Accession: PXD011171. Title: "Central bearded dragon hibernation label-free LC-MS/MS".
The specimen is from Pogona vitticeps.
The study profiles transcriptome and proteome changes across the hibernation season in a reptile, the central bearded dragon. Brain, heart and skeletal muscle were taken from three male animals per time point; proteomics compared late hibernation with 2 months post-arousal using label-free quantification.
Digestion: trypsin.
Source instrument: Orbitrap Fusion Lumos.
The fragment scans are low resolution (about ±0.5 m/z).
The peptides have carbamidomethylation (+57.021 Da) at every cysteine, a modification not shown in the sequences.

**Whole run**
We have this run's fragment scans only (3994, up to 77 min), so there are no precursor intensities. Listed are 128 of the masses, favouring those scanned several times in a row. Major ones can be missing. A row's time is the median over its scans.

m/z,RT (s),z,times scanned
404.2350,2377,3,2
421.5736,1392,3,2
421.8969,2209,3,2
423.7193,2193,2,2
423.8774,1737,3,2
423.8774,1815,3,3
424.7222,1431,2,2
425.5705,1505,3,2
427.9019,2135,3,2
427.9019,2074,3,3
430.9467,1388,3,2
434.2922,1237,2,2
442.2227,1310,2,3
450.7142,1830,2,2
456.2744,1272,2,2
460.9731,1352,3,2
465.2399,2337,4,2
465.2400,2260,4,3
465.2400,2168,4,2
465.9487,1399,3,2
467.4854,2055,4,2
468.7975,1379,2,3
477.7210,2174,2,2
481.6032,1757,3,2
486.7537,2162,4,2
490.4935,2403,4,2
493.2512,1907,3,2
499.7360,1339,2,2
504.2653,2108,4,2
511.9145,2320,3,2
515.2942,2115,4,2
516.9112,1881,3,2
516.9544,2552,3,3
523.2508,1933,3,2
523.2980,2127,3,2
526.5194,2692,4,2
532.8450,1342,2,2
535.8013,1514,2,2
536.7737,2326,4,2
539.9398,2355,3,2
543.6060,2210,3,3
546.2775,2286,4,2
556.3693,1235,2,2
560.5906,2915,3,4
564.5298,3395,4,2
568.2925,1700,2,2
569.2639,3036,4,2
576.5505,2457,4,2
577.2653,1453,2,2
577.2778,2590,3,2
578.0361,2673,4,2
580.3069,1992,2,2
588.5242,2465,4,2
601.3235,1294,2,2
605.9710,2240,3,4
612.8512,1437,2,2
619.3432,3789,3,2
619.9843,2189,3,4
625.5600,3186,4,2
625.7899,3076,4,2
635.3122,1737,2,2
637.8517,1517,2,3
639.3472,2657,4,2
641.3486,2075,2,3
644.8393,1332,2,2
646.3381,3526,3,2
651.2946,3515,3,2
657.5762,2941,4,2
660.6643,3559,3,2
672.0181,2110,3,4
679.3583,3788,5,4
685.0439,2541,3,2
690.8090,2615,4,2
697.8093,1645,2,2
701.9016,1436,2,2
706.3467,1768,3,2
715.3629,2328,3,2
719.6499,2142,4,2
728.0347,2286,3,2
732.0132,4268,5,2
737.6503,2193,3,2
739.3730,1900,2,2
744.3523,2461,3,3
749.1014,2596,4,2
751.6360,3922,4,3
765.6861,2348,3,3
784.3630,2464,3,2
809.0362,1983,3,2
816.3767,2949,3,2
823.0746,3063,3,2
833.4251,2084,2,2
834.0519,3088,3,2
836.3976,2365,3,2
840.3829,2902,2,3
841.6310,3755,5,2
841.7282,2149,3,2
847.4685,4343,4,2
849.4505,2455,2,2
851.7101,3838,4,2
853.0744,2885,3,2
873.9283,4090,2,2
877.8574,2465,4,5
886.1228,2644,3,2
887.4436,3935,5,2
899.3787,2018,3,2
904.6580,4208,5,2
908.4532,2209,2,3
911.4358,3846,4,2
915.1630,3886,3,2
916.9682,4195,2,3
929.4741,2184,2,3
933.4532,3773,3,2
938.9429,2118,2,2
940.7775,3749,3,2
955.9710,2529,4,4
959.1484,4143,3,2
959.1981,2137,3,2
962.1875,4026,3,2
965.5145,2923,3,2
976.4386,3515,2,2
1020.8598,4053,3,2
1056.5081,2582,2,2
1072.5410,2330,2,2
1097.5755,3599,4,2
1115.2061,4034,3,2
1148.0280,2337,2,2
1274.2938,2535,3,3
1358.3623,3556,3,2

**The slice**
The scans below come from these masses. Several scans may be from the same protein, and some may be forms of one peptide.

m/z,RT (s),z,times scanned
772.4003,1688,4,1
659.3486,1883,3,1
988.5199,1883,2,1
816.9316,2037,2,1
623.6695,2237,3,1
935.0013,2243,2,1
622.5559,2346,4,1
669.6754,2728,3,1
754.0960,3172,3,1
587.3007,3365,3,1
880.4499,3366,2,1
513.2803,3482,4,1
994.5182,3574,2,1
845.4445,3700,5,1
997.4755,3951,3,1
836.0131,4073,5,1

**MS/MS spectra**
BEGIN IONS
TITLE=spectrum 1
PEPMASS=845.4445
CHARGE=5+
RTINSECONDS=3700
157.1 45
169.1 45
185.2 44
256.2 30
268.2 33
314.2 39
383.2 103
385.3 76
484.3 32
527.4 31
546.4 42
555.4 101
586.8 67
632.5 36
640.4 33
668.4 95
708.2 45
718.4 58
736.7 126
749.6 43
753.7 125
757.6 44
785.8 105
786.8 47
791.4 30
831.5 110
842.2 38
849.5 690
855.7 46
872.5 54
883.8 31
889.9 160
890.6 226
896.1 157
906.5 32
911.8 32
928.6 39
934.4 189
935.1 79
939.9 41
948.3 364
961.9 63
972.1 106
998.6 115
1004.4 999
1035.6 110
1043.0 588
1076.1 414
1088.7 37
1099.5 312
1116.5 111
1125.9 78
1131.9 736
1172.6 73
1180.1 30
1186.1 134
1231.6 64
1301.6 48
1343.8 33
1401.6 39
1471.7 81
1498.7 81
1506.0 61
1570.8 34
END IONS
Putative peptide: AIAELGIYPAVDPLDSTSRIMDPNIVGLEHYDVARGVQK
Reliability: almost certain, 98%
Protein: ATP synthase subunit beta (ATP5F1B, A0A6J0SV67)
Peak annotations: y7 = 757.6, y8 = 872.5, y9 = 1035.6, y10 = 1172.6, y10 2+ = 586.8, y11 = 1301.6, y13 = 1471.7, y13 2+ = 736.7, y14 = 1570.8, y14 2+ = 785.8, y17 2+ = 948.3, y24 3+ = 896.1, y25 3+ = 934.4, y26 3+ = 972.1, y27 2+ = 1506.0, y27 3+ = 1004.4, y30 3+ = 1099.5, y31 3+ = 1131.9, y32 3+ = 1186.1, b2 = 185.2, b3 = 256.2, b4 = 385.3, b6 = 555.4, b7 = 668.4, b8 = 831.5, b9 = 928.6, y24-H2O 3+ = 889.9, a2 = 157.1, a6 = 527.4, y27-H2O 3+ or y27-NH3 3+ = 998.6

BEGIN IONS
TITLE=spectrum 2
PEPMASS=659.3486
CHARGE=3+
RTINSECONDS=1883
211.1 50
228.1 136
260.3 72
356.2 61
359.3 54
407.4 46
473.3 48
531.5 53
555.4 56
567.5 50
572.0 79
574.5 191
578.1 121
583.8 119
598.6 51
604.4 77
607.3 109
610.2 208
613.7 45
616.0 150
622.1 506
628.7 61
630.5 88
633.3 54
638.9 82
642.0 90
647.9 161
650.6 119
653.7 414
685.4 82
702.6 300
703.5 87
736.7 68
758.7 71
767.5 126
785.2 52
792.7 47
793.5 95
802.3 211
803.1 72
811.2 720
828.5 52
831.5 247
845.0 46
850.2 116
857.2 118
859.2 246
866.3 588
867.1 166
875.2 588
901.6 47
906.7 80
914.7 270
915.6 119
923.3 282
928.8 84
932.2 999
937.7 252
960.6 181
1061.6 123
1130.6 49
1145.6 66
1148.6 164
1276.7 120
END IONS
Putative peptide: INQSEKQSTEEQSKVIK
Reliability: almost certain, 99%
Protein: Sorbin and SH3 domain-containing protein 1 isoform X1 (SORBS1, A0ABM5FZZ8)
Peak annotations: y2 = 260.3, y3 = 359.3, y5 = 574.5, y6 = 702.6, y7 = 831.5, y8 = 960.6, y9 = 1061.6, y9 2+ = 531.5, y10 = 1148.6, y11 = 1276.7, y11 2+ = 638.9, y13 2+ = 767.5, y14 2+ = 811.2, y15 2+ = 875.2, y15 3+ = 583.8, y16 2+ = 932.2, y16 3+ = 622.1, b2 = 228.1, b3 = 356.2, b7 = 828.5, b10 = 1145.6, b15 2+ = 859.2, y6-NH3 = 685.4, y10-H2O = 1130.6, b2-NH3 = 211.1, b16-H2O 2+ = 906.7, precursor-H2O 3+ = 653.7, y6 13C = 703.5

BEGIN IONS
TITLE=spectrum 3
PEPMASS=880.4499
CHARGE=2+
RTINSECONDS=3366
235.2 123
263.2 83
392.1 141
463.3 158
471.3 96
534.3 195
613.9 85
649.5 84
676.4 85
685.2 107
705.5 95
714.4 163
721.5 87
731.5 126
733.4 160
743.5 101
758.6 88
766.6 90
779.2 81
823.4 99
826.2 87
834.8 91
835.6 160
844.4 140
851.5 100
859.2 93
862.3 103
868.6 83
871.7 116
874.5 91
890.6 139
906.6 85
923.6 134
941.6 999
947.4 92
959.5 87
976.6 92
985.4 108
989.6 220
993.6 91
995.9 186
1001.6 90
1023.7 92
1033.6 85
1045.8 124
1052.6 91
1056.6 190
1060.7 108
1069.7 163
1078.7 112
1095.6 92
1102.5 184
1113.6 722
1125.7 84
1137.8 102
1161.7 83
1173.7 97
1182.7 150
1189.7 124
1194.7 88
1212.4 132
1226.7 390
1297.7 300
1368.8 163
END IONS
Putative peptide: DFEAALGDPIGLEKER
Reliability: almost certain, 99%
Protein: Sorbin and SH3 domain-containing protein 1 isoform X1 (SORBS1, A0ABM5FZZ8)
Peak annotations: y6 = 731.5, y8 = 941.6, y9 = 1056.6, y10 = 1113.6, y11 = 1226.7, y11 2+ = 613.9, y12 = 1297.7, y12 2+ = 649.5, y13 = 1368.8, y13 2+ = 685.2, b2 = 263.2, b3 = 392.1, b4 = 463.3, b5 = 534.3, y6-NH3 = 714.4, y8-H2O = 923.6, a2 = 235.2, a7 = 676.4, a10 = 1001.6, precursor-H2O 2+ = 871.7

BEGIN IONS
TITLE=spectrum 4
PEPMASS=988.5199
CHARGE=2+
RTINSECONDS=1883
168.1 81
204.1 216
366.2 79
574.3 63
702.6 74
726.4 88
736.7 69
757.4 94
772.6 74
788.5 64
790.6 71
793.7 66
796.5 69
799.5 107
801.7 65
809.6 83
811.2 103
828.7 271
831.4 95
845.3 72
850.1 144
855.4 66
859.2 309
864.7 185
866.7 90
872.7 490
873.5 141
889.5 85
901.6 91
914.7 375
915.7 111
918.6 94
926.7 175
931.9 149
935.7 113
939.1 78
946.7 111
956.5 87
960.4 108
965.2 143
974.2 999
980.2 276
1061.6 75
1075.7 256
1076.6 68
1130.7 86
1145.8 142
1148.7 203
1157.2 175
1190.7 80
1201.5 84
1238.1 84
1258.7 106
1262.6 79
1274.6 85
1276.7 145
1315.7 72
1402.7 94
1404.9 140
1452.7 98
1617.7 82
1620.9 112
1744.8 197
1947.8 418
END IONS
The same neutral mass as scan 2, in a different charge state and at about the same time. The peaks in common include that scan's y5, y6, y7, y8, y9, y10, y11 and y14 2+.
Putative peptide: INQSEKQSTEEQSKVIK
Reliability: almost certain, 99%
Protein: Sorbin and SH3 domain-containing protein 1 isoform X1 (SORBS1, A0ABM5FZZ8)
Peak annotations: y5 = 574.3, y6 = 702.6, y7 = 831.4, y8 = 960.4, y9 = 1061.6, y10 = 1148.7, y11 = 1276.7, y12 = 1404.9, y14 = 1620.9, y14 2+ = 811.2, b7 = 828.7, b10 = 1145.8, b11 = 1274.6, b12 = 1402.7, b14 = 1617.7, b14 2+ = 809.6, b15 2+ = 859.2, y10-H2O = 1130.7, y11-H2O = 1258.7

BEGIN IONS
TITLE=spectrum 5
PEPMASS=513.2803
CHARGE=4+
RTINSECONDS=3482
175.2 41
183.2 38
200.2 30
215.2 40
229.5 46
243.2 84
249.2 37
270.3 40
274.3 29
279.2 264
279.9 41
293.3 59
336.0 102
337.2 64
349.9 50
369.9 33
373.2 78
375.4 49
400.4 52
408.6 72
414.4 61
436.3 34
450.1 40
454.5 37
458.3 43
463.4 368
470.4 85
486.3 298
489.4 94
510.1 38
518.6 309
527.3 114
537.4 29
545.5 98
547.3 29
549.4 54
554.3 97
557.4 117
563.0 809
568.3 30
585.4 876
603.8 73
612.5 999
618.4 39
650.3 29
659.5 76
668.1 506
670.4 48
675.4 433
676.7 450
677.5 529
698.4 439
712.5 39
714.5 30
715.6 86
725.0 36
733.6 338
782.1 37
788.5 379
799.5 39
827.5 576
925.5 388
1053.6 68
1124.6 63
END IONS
Putative peptide: DTRLVLEVAQHLGENTVR
Reliability: almost certain, 99%
Protein: ATP synthase subunit beta (ATP5F1B, A0A6J0SV67)
Peak annotations: y1 = 175.2, y2 = 274.3, y3 = 375.4, y4 = 489.4, y5 = 618.4, y6 = 675.4, y7 = 788.5, y8 = 925.5, y8 2+ = 463.4, y9 = 1053.6, y9 2+ = 527.3, y10 = 1124.6, y10 2+ = 563.0, y11 2+ = 612.5, y12 2+ = 676.7, y13 2+ = 733.6, b3 = 373.2, b4 = 486.3, b5 = 585.4, b5 2+ = 293.3, b6 = 698.4, b6 2+ = 349.9, b7 = 827.5, b7 2+ = 414.4, y12-H2O 2+ = 668.1, a4 = 458.3, a5 = 557.4, a7 = 799.5

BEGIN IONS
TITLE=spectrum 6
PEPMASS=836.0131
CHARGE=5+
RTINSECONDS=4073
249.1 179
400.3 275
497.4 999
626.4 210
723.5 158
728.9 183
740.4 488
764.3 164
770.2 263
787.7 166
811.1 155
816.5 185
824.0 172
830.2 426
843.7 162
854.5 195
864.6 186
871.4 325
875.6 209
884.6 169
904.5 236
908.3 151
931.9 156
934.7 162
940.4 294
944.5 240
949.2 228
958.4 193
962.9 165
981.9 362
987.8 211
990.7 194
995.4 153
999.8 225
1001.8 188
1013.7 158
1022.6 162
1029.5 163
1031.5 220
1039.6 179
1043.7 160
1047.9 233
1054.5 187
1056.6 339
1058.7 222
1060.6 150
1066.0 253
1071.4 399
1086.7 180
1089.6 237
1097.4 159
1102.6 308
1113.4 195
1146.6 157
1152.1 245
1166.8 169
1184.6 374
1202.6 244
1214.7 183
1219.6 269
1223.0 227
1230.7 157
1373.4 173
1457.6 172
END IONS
Putative peptide: EGNDLYHEMIESGVINLKDTTSKVALVYGQMNEPPGAR
Reliability: highly likely, 90%
Protein: ATP synthase subunit beta (ATP5F1B, A0A6J0SV67)
Peak annotations: y4 = 400.3, y5 = 497.4, y6 = 626.4, y7 = 740.4, y8 = 871.4, y10 = 1056.6, y11 = 1219.6, b9 = 1089.6, b10 = 1202.6, b25 2+ = 1373.4, b30 3+ = 1102.6, b31 3+ = 1146.6, y8-NH3 = 854.5, y10-NH3 = 1039.6, y20-H2O 2+ = 1058.7, b8-H2O = 940.4, b9-H2O = 1071.4, b13-H2O = 1457.6, b8 or b17 2+ = 958.4, b10-H2O or b32 3+ = 1184.6

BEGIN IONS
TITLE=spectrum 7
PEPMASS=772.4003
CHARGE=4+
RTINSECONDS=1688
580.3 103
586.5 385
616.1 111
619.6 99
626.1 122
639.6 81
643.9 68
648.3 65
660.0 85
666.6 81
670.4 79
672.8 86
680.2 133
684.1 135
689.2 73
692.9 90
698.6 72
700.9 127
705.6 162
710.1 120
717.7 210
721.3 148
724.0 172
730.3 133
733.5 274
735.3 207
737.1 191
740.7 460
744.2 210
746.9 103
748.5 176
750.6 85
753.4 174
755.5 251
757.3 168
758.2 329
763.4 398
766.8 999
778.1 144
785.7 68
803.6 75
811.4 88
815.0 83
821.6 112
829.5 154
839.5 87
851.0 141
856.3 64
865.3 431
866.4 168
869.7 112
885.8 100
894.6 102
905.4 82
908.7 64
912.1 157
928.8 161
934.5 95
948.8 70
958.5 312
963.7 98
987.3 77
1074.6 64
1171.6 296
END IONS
Putative peptide: KSHHANSPTAGAAKSSPASKPGSTPSRPSSAK
Reliability: almost certain, 99%
Protein: Microtubule-associated protein RP/EB family member 2 (MAPRE2, A0A6J0TGE0)
Peak annotations: y8 = 829.5, y11 = 1074.6, y12 = 1171.6, y12 2+ = 586.5, y16 2+ = 778.1, y17 2+ = 821.6, y18 2+ = 865.3, b12 2+ = 580.3, b13 2+ = 616.1, b16 2+ = 766.8, b18 2+ = 851.0, b19 2+ = 894.6, b20 2+ = 958.5, b16-H2O 2+ = 758.2

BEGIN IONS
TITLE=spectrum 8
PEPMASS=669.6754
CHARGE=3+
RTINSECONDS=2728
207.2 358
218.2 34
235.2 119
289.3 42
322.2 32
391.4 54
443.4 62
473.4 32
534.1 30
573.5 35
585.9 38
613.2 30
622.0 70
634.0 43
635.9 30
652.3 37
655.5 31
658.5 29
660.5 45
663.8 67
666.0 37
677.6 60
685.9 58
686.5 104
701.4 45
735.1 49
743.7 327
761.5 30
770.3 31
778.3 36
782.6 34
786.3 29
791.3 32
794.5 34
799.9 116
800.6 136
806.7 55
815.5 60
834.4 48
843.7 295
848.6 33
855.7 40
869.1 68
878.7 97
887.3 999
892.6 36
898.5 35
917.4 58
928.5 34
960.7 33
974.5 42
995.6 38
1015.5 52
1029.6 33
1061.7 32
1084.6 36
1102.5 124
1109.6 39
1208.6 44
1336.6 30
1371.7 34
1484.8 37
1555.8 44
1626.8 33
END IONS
Putative peptide: SFSSIDSNRDVQPTALAAK
Reliability: almost certain, 99%
Protein: Sorbin and SH3 domain-containing protein 1 isoform X1 (SORBS1, A0ABM5FZZ8)
Peak annotations: y2 = 218.2, y3 = 289.3, y5 = 473.4, y9 = 898.5, y13 2+ = 685.9, y14 2+ = 743.7, y15 2+ = 799.9, y16 2+ = 843.7, y17 2+ = 887.3, y18 2+ = 960.7, b2 = 235.2, b3 = 322.2, b10 = 1109.6, b11 = 1208.6, b12 = 1336.6, a2 = 207.2, precursor-H2O 3+ = 663.8

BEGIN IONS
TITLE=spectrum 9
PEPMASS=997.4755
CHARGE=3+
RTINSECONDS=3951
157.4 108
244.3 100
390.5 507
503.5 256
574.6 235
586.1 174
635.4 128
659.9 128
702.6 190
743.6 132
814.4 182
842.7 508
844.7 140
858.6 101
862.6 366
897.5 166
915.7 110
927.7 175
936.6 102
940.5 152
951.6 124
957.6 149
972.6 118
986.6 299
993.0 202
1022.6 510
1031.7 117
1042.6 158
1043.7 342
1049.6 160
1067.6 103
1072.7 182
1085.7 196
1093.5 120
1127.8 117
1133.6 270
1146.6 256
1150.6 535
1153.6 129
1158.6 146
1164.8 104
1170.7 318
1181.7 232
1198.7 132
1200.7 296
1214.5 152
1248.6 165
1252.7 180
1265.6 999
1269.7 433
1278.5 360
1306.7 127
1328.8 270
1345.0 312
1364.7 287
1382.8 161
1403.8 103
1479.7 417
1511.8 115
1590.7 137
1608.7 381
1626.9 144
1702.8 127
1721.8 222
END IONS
Putative peptide: AIGWGNKSLDQVLEDVDQCCQALSQR
Reliability: almost certain, 99%
Protein: Metaxin-2 (MTX2, A0A6J0UUM1)
Peak annotations: y3 = 390.5, y4 = 503.5, y5 = 574.6, y6 = 702.6, y7 = 862.6, y8 = 1022.6, y9 = 1150.6, y10 = 1265.6, y11 = 1364.7, y12 = 1479.7, y13 = 1608.7, y14 = 1721.8, y24 2+ = 1403.8, b8 = 814.4, b9 = 927.7, b10 = 1042.6, b11 = 1170.7, b11 2+ = 586.1, b12 = 1269.7, b12 2+ = 635.4, b13 = 1382.8, b14 = 1511.8, b15 = 1626.9, b24 2+ = 1345.0, y9-NH3 = 1133.6, y10-NH3 = 1248.6, b11-NH3 = 1153.6, b12-NH3 = 1252.7

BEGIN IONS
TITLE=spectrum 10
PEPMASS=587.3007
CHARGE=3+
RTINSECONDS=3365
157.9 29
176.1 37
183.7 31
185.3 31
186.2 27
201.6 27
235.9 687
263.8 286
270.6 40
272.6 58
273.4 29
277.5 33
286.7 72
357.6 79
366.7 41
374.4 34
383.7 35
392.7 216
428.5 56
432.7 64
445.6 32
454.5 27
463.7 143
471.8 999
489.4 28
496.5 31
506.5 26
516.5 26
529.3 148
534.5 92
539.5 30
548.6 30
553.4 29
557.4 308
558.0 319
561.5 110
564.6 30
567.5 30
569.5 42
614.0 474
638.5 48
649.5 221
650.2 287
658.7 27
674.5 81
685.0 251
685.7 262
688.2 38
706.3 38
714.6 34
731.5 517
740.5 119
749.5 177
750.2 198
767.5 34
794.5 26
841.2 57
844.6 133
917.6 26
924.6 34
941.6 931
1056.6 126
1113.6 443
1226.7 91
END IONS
The same neutral mass as scan 3, at another charge and at about the same time. Recurring here: scan 3's y6, y8, y9, y10, y11, y11 2+, y12 2+ and y13 2+.
Putative peptide: DFEAALGDPIGLEKER
Reliability: almost certain, 99%
Protein: Sorbin and SH3 domain-containing protein 1 isoform X1 (SORBS1, A0ABM5FZZ8)
Peak annotations: y4 = 561.5, y5 = 674.5, y6 = 731.5, y7 = 844.6, y8 = 941.6, y8 2+ = 471.8, y9 = 1056.6, y9 2+ = 529.3, y10 = 1113.6, y10 2+ = 557.4, y11 = 1226.7, y11 2+ = 614.0, y12 2+ = 649.5, y13 2+ = 685.0, y14 2+ = 749.5, b5 = 534.5, y6-NH3 = 714.6, y14-H2O 2+ = 740.5

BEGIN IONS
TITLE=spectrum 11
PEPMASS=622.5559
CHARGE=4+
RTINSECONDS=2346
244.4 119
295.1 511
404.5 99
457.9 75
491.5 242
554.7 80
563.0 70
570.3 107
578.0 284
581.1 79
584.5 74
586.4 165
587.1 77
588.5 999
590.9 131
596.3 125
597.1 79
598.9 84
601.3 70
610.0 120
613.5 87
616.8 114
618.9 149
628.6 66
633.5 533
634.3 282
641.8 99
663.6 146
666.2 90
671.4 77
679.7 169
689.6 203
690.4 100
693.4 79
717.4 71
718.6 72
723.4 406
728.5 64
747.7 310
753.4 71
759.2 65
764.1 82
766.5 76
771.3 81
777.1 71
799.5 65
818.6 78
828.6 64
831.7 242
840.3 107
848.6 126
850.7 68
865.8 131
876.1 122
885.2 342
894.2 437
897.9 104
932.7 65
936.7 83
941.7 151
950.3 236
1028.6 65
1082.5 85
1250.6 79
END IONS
Putative peptide: IEQHYFEGHNKASSASLPSSAAR
Reliability: highly likely, 90%
Protein: Metaxin-2 (MTX2, A0A6J0UUM1)
Peak annotations: y6 = 588.5, y6 2+ = 295.1, y13 2+ = 616.8, b5 = 671.4, b6 = 818.6, b15 2+ = 850.7, b16 2+ = 894.2, b16 3+ = 596.3, b17 2+ = 950.3, y6-H2O = 570.3, b16-H2O 2+ = 885.2, b17-H2O 2+ = 941.7

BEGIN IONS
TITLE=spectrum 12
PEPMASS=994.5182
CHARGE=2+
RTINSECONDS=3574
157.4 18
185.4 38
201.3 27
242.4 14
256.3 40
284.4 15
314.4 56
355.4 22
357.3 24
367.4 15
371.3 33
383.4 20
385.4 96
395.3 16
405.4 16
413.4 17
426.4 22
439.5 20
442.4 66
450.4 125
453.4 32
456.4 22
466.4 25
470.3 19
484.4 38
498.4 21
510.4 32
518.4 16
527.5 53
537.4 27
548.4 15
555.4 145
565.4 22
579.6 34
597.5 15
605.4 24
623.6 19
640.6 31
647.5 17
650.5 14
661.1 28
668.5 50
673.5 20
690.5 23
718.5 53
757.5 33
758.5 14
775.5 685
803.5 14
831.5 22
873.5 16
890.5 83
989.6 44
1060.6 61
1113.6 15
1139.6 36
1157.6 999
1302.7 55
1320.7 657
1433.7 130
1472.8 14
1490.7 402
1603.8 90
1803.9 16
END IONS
Against scan 1, the neutral mass is about 2235.16 Da lighter. The peaks in common include that scan's b2, b3, b4, b6, b7 and b8.
Putative peptide: AIAELGIYPAVDPLDSTSR
Reliability: almost certain, 99%
Protein: ATP synthase subunit beta (ATP5F1B, A0A6J0SV67)
Peak annotations: y4 = 450.4, y5 = 565.4, y7 = 775.5, y8 = 890.5, y9 = 989.6, y10 = 1060.6, y11 = 1157.6, y11 2+ = 579.6, y12 = 1320.7, y12 2+ = 661.1, y13 = 1433.7, y14 = 1490.7, y15 = 1603.8, b2 = 185.4, b3 = 256.3, b4 = 385.4, b5 = 498.4, b6 = 555.4, b7 = 668.5, b8 = 831.5, y7-H2O = 757.5, y11-H2O = 1139.6, y12-H2O = 1302.7, b6-H2O = 537.4, b7-H2O = 650.5, a4 = 357.3, a6 = 527.5, a7 = 640.6

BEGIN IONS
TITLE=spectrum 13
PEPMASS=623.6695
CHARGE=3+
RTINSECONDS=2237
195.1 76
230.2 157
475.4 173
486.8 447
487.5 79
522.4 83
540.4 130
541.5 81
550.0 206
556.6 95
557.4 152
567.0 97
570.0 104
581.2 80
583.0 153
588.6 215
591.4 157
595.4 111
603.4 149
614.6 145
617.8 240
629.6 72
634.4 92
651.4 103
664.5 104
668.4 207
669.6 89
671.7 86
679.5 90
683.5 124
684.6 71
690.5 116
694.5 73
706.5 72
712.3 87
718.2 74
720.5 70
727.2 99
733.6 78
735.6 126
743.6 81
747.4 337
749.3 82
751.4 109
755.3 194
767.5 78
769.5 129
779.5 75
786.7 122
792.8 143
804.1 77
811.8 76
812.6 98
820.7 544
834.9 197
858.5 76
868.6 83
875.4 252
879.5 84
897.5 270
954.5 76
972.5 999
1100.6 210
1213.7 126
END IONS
Putative peptide: TQGLQKLQPGAGSQGATAR
Reliability: almost certain, 99%
Protein: Pyrin domain-containing protein (LOC110086382, A0ABM5EIL7)
Peak annotations: y5 = 475.4, y6 = 603.4, y7 = 690.5, y8 = 747.4, y10 = 875.4, y11 = 972.5, y11 2+ = 486.8, y12 = 1100.6, y13 = 1213.7, y14 2+ = 671.7, y15 2+ = 735.6, y17 2+ = 820.7, b2 = 230.2, b7 = 769.5, b8 = 897.5, b17 2+ = 812.6, y10-NH3 = 858.5, y11-H2O = 954.5, b7-H2O = 751.4, b8-H2O = 879.5, precursor-H2O 3+ = 617.8

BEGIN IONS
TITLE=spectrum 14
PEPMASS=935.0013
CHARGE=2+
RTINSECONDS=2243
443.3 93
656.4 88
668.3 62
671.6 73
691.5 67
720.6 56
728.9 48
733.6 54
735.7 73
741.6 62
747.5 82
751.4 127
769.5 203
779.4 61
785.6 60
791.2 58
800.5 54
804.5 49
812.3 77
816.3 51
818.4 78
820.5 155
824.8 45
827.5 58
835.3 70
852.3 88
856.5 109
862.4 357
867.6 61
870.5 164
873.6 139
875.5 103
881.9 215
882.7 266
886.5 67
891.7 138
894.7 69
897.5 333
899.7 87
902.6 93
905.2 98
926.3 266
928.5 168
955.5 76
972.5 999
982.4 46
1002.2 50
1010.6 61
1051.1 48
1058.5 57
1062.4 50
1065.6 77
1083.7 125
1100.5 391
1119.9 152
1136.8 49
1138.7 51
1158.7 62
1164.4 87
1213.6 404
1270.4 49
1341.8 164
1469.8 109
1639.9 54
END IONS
Same neutral mass as scan 13, in a different charge state and at about the same time. The peaks in common include scan 13's b8, y8, y10, y11, y12, y13, y14 2+ and y17 2+.
Putative peptide: TQGLQKLQPGAGSQGATAR
Reliability: almost certain, 99%
Protein: Pyrin domain-containing protein (LOC110086382, A0ABM5EIL7)
Peak annotations: y8 = 747.5, y9 = 818.4, y10 = 875.5, y11 = 972.5, y12 = 1100.5, y13 = 1213.6, y14 = 1341.8, y14 2+ = 671.6, y15 = 1469.8, y17 = 1639.9, y17 2+ = 820.5, b6 = 656.4, b7 = 769.5, b8 = 897.5, y9-H2O = 800.5, y11-NH3 = 955.5, b7-H2O = 751.4, a7 = 741.6, precursor-H2O 2+ = 926.3

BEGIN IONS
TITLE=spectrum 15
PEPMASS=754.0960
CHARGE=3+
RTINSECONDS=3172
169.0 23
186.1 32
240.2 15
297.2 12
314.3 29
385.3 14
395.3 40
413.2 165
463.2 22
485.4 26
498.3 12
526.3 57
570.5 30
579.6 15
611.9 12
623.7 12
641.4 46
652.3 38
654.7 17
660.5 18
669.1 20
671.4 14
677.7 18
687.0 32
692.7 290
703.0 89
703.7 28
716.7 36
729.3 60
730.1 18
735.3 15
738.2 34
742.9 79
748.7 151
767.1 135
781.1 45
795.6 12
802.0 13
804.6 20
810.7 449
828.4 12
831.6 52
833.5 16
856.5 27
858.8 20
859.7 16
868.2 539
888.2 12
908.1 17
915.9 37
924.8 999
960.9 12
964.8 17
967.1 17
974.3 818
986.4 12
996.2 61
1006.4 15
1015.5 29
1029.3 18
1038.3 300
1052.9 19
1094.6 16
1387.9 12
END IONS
Putative peptide: GQKVLDSGAPIRIPVGPETLGR
Reliability: almost certain, 99%
Protein: ATP synthase subunit beta (ATP5F1B, A0A6J0SV67)
Peak annotations: y13 2+ = 703.0, y15 2+ = 767.1, y16 2+ = 810.7, y17 2+ = 868.2, y18 2+ = 924.8, y19 2+ = 974.3, y20 3+ = 692.7, b2 = 186.1, b3 = 314.3, b4 = 413.2, b5 = 526.3, b6 = 641.4, b9 = 856.5, b2-NH3 = 169.0, b4-H2O = 395.3, y20 2+ or y10 = 1038.3

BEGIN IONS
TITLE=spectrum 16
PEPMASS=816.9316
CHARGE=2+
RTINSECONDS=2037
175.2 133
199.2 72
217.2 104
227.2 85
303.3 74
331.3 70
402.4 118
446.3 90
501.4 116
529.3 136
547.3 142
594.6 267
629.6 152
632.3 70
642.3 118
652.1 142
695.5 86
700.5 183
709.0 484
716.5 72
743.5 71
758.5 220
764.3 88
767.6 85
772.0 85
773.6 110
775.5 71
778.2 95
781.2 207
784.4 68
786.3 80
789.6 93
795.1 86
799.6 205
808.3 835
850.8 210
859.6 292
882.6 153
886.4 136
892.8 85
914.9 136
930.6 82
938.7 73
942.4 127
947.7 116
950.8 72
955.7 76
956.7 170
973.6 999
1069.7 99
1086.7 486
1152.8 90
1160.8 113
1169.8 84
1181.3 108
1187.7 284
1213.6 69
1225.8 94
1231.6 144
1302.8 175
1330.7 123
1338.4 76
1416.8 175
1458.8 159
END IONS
Putative peptide: SENDTINTEKVVKR
Reliability: almost certain, 99%
Protein: Sorbin and SH3 domain-containing protein 1 isoform X1 (SORBS1, A0ABM5FZZ8)
Peak annotations: y1 = 175.2, y3 = 402.4, y4 = 501.4, y6 = 758.5, y7 = 859.6, y8 = 973.6, y9 = 1086.7, y10 = 1187.7, y10 2+ = 594.6, y11 = 1302.8, y11 2+ = 652.1, y12 = 1416.8, y12 2+ = 709.0, y13 2+ = 773.6, b2 = 217.2, b3 = 331.3, b4 = 446.3, b5 = 547.3, b11 = 1231.6, b12 = 1330.7, b13 = 1458.8, y8-H2O = 955.7, y9-NH3 = 1069.7, y10-H2O = 1169.8, b2-H2O = 199.2, b5-H2O = 529.3, b6-H2O = 642.3, b11-H2O = 1213.6, a6 = 632.3, precursor-H2O 2+ = 808.3

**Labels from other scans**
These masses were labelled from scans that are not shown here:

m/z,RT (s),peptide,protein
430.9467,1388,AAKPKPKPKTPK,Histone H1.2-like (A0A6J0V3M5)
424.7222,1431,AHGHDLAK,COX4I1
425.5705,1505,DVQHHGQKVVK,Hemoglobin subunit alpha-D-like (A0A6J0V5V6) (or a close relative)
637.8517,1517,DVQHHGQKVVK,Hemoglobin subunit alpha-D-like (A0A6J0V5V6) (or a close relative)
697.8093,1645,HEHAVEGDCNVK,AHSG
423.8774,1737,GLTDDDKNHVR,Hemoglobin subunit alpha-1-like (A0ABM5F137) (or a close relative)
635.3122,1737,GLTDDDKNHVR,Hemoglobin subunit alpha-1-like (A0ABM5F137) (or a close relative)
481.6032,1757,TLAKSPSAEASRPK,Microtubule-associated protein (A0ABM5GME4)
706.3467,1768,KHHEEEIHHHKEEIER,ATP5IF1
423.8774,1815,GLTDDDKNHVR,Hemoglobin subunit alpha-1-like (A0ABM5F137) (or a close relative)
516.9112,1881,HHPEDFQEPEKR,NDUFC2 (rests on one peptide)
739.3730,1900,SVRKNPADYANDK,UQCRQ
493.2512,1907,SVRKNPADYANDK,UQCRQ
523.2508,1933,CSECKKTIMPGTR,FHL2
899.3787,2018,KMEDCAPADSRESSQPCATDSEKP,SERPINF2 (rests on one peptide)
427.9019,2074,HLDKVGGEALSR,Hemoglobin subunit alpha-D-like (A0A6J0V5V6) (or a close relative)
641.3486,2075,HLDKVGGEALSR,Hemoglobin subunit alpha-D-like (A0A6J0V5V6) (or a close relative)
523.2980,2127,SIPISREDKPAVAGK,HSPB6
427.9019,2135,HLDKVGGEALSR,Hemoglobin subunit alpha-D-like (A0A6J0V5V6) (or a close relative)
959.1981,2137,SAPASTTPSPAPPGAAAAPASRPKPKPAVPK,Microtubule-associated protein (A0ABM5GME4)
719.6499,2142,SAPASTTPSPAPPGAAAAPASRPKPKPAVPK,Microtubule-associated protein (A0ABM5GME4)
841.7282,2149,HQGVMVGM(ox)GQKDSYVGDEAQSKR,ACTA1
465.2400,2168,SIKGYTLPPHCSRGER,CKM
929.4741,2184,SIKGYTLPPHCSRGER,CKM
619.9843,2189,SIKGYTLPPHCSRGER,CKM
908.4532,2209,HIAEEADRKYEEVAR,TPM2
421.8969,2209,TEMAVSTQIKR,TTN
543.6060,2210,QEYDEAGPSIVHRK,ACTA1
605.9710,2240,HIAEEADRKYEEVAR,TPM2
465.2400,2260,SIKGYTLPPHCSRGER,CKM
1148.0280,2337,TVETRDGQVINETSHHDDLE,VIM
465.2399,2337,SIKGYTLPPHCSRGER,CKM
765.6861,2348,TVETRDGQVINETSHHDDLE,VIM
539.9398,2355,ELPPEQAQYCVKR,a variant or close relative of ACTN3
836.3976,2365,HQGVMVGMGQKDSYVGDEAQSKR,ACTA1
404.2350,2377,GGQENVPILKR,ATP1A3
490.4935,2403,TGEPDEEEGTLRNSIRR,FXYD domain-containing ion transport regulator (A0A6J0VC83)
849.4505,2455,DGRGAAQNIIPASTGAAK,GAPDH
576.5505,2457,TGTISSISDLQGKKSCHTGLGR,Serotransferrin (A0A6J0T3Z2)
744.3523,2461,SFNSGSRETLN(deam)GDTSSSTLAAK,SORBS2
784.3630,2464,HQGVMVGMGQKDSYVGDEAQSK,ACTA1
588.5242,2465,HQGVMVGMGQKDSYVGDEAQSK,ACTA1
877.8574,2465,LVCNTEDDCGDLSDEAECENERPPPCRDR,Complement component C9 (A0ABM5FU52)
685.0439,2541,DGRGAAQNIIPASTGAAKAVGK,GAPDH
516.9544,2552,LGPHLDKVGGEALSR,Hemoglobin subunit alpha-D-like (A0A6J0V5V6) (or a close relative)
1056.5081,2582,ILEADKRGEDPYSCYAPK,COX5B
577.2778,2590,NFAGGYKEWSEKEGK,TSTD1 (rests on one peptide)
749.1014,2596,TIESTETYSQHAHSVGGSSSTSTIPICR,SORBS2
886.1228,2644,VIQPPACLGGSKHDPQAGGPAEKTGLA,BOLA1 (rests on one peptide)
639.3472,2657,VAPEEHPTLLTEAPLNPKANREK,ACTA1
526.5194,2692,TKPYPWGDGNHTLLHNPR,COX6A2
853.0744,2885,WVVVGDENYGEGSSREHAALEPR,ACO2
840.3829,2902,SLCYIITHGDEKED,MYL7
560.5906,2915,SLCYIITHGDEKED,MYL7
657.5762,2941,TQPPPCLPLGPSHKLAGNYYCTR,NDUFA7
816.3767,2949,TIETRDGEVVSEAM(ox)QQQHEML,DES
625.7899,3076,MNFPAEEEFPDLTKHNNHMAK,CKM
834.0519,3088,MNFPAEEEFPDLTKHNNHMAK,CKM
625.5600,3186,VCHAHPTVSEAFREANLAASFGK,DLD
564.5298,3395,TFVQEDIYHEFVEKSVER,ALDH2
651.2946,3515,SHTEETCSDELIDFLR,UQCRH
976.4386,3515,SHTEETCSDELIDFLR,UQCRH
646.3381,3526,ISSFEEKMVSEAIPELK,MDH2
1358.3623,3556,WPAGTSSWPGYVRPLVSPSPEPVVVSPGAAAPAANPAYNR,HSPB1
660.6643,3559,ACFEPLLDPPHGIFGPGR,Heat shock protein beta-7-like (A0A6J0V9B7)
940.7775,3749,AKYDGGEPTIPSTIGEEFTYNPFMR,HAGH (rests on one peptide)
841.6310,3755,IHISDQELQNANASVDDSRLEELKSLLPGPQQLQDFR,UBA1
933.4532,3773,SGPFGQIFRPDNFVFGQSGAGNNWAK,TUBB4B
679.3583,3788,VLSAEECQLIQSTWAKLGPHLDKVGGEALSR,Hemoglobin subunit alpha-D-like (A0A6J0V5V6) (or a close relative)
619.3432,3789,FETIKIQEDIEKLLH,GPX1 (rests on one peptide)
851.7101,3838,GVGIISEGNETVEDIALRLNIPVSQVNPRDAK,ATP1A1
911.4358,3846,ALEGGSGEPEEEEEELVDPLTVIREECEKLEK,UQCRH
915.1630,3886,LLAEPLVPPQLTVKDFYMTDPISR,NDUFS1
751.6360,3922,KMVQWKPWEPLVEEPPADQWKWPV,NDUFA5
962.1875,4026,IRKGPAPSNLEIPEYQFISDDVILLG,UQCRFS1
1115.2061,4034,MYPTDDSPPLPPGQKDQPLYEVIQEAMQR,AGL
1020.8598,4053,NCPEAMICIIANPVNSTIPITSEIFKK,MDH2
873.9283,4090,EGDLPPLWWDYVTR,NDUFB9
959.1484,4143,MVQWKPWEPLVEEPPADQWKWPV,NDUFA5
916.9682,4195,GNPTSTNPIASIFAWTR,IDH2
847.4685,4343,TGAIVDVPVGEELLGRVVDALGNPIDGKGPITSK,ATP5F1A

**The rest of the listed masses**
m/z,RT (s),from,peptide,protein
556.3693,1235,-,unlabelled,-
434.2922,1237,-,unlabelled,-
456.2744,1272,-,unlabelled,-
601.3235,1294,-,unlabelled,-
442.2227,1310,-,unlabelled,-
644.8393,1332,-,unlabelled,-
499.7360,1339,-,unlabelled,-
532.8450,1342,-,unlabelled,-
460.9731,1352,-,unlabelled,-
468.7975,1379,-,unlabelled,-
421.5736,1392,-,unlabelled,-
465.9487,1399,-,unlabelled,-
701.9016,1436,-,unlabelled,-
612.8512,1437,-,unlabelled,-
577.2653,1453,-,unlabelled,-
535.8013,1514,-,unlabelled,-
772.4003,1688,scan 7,KSHHANSPTAGAAKSSPASKPGSTPSRPSSAK,MAPRE2
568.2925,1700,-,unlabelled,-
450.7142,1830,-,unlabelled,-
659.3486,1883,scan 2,INQSEKQSTEEQSKVIK,SORBS1
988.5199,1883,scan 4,INQSEKQSTEEQSKVIK,SORBS1
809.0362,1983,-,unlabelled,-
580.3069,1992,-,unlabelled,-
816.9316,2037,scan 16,SENDTINTEKVVKR,SORBS1
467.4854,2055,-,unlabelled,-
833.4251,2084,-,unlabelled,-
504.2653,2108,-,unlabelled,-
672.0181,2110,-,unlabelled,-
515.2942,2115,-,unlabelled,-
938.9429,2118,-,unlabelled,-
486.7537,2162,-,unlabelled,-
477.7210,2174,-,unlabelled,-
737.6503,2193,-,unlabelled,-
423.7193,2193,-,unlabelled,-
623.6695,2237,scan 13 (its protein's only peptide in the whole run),TQGLQKLQPGAGSQGATAR,Pyrin domain-containing protein (A0ABM5EIL7) (rests on one peptide)
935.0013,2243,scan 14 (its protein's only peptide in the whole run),TQGLQKLQPGAGSQGATAR,Pyrin domain-containing protein (A0ABM5EIL7) (rests on one peptide)
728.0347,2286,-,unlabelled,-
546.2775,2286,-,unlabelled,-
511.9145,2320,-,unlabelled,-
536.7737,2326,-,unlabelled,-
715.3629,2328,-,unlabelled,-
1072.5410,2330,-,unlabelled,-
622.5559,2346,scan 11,IEQHYFEGHNKASSASLPSSAAR,MTX2
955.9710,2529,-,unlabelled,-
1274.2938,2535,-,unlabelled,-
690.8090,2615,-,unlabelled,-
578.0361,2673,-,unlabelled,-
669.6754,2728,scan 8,SFSSIDSNRDVQPTALAAK,SORBS1
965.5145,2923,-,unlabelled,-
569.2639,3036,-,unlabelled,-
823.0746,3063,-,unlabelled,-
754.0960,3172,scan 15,GQKVLDSGAPIRIPVGPETLGR,ATP5F1B
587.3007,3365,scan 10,DFEAALGDPIGLEKER,SORBS1
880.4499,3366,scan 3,DFEAALGDPIGLEKER,SORBS1
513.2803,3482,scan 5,DTRLVLEVAQHLGENTVR,ATP5F1B
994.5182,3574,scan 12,AIAELGIYPAVDPLDSTSR,ATP5F1B
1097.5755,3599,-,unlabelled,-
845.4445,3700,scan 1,AIAELGIYPAVDPLDSTSRIMDPNIVGLEHYDVARGVQK,ATP5F1B
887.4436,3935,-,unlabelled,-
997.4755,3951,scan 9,AIGWGNKSLDQVLEDVDQCCQALSQR,MTX2
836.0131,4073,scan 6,EGNDLYHEMIESGVINLKDTTSKVALVYGQMNEPPGAR,ATP5F1B
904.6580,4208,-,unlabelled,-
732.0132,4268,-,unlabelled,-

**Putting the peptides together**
- Scans 1, 5, 6, 12 and 15: 5 peptides of ATP synthase subunit beta (ATP5F1B, A0A6J0SV67). These scans cover residues 95-112, 125-146, 245-282 and 391-429 of its 531 residues.
- Scans 2, 3, 4, 8, 10 and 16: 4 peptides of Sorbin and SH3 domain-containing protein 1 isoform X1 (SORBS1, A0ABM5FZZ8). These scans cover residues 82-100, 596-612, 722-735 and 906-921 of its 2131 residues.
- Scans 9 and 11: 2 peptides of Metaxin-2 (MTX2, A0A6J0UUM1). These scans cover residues 171-196 and 249-271 of its 276 residues.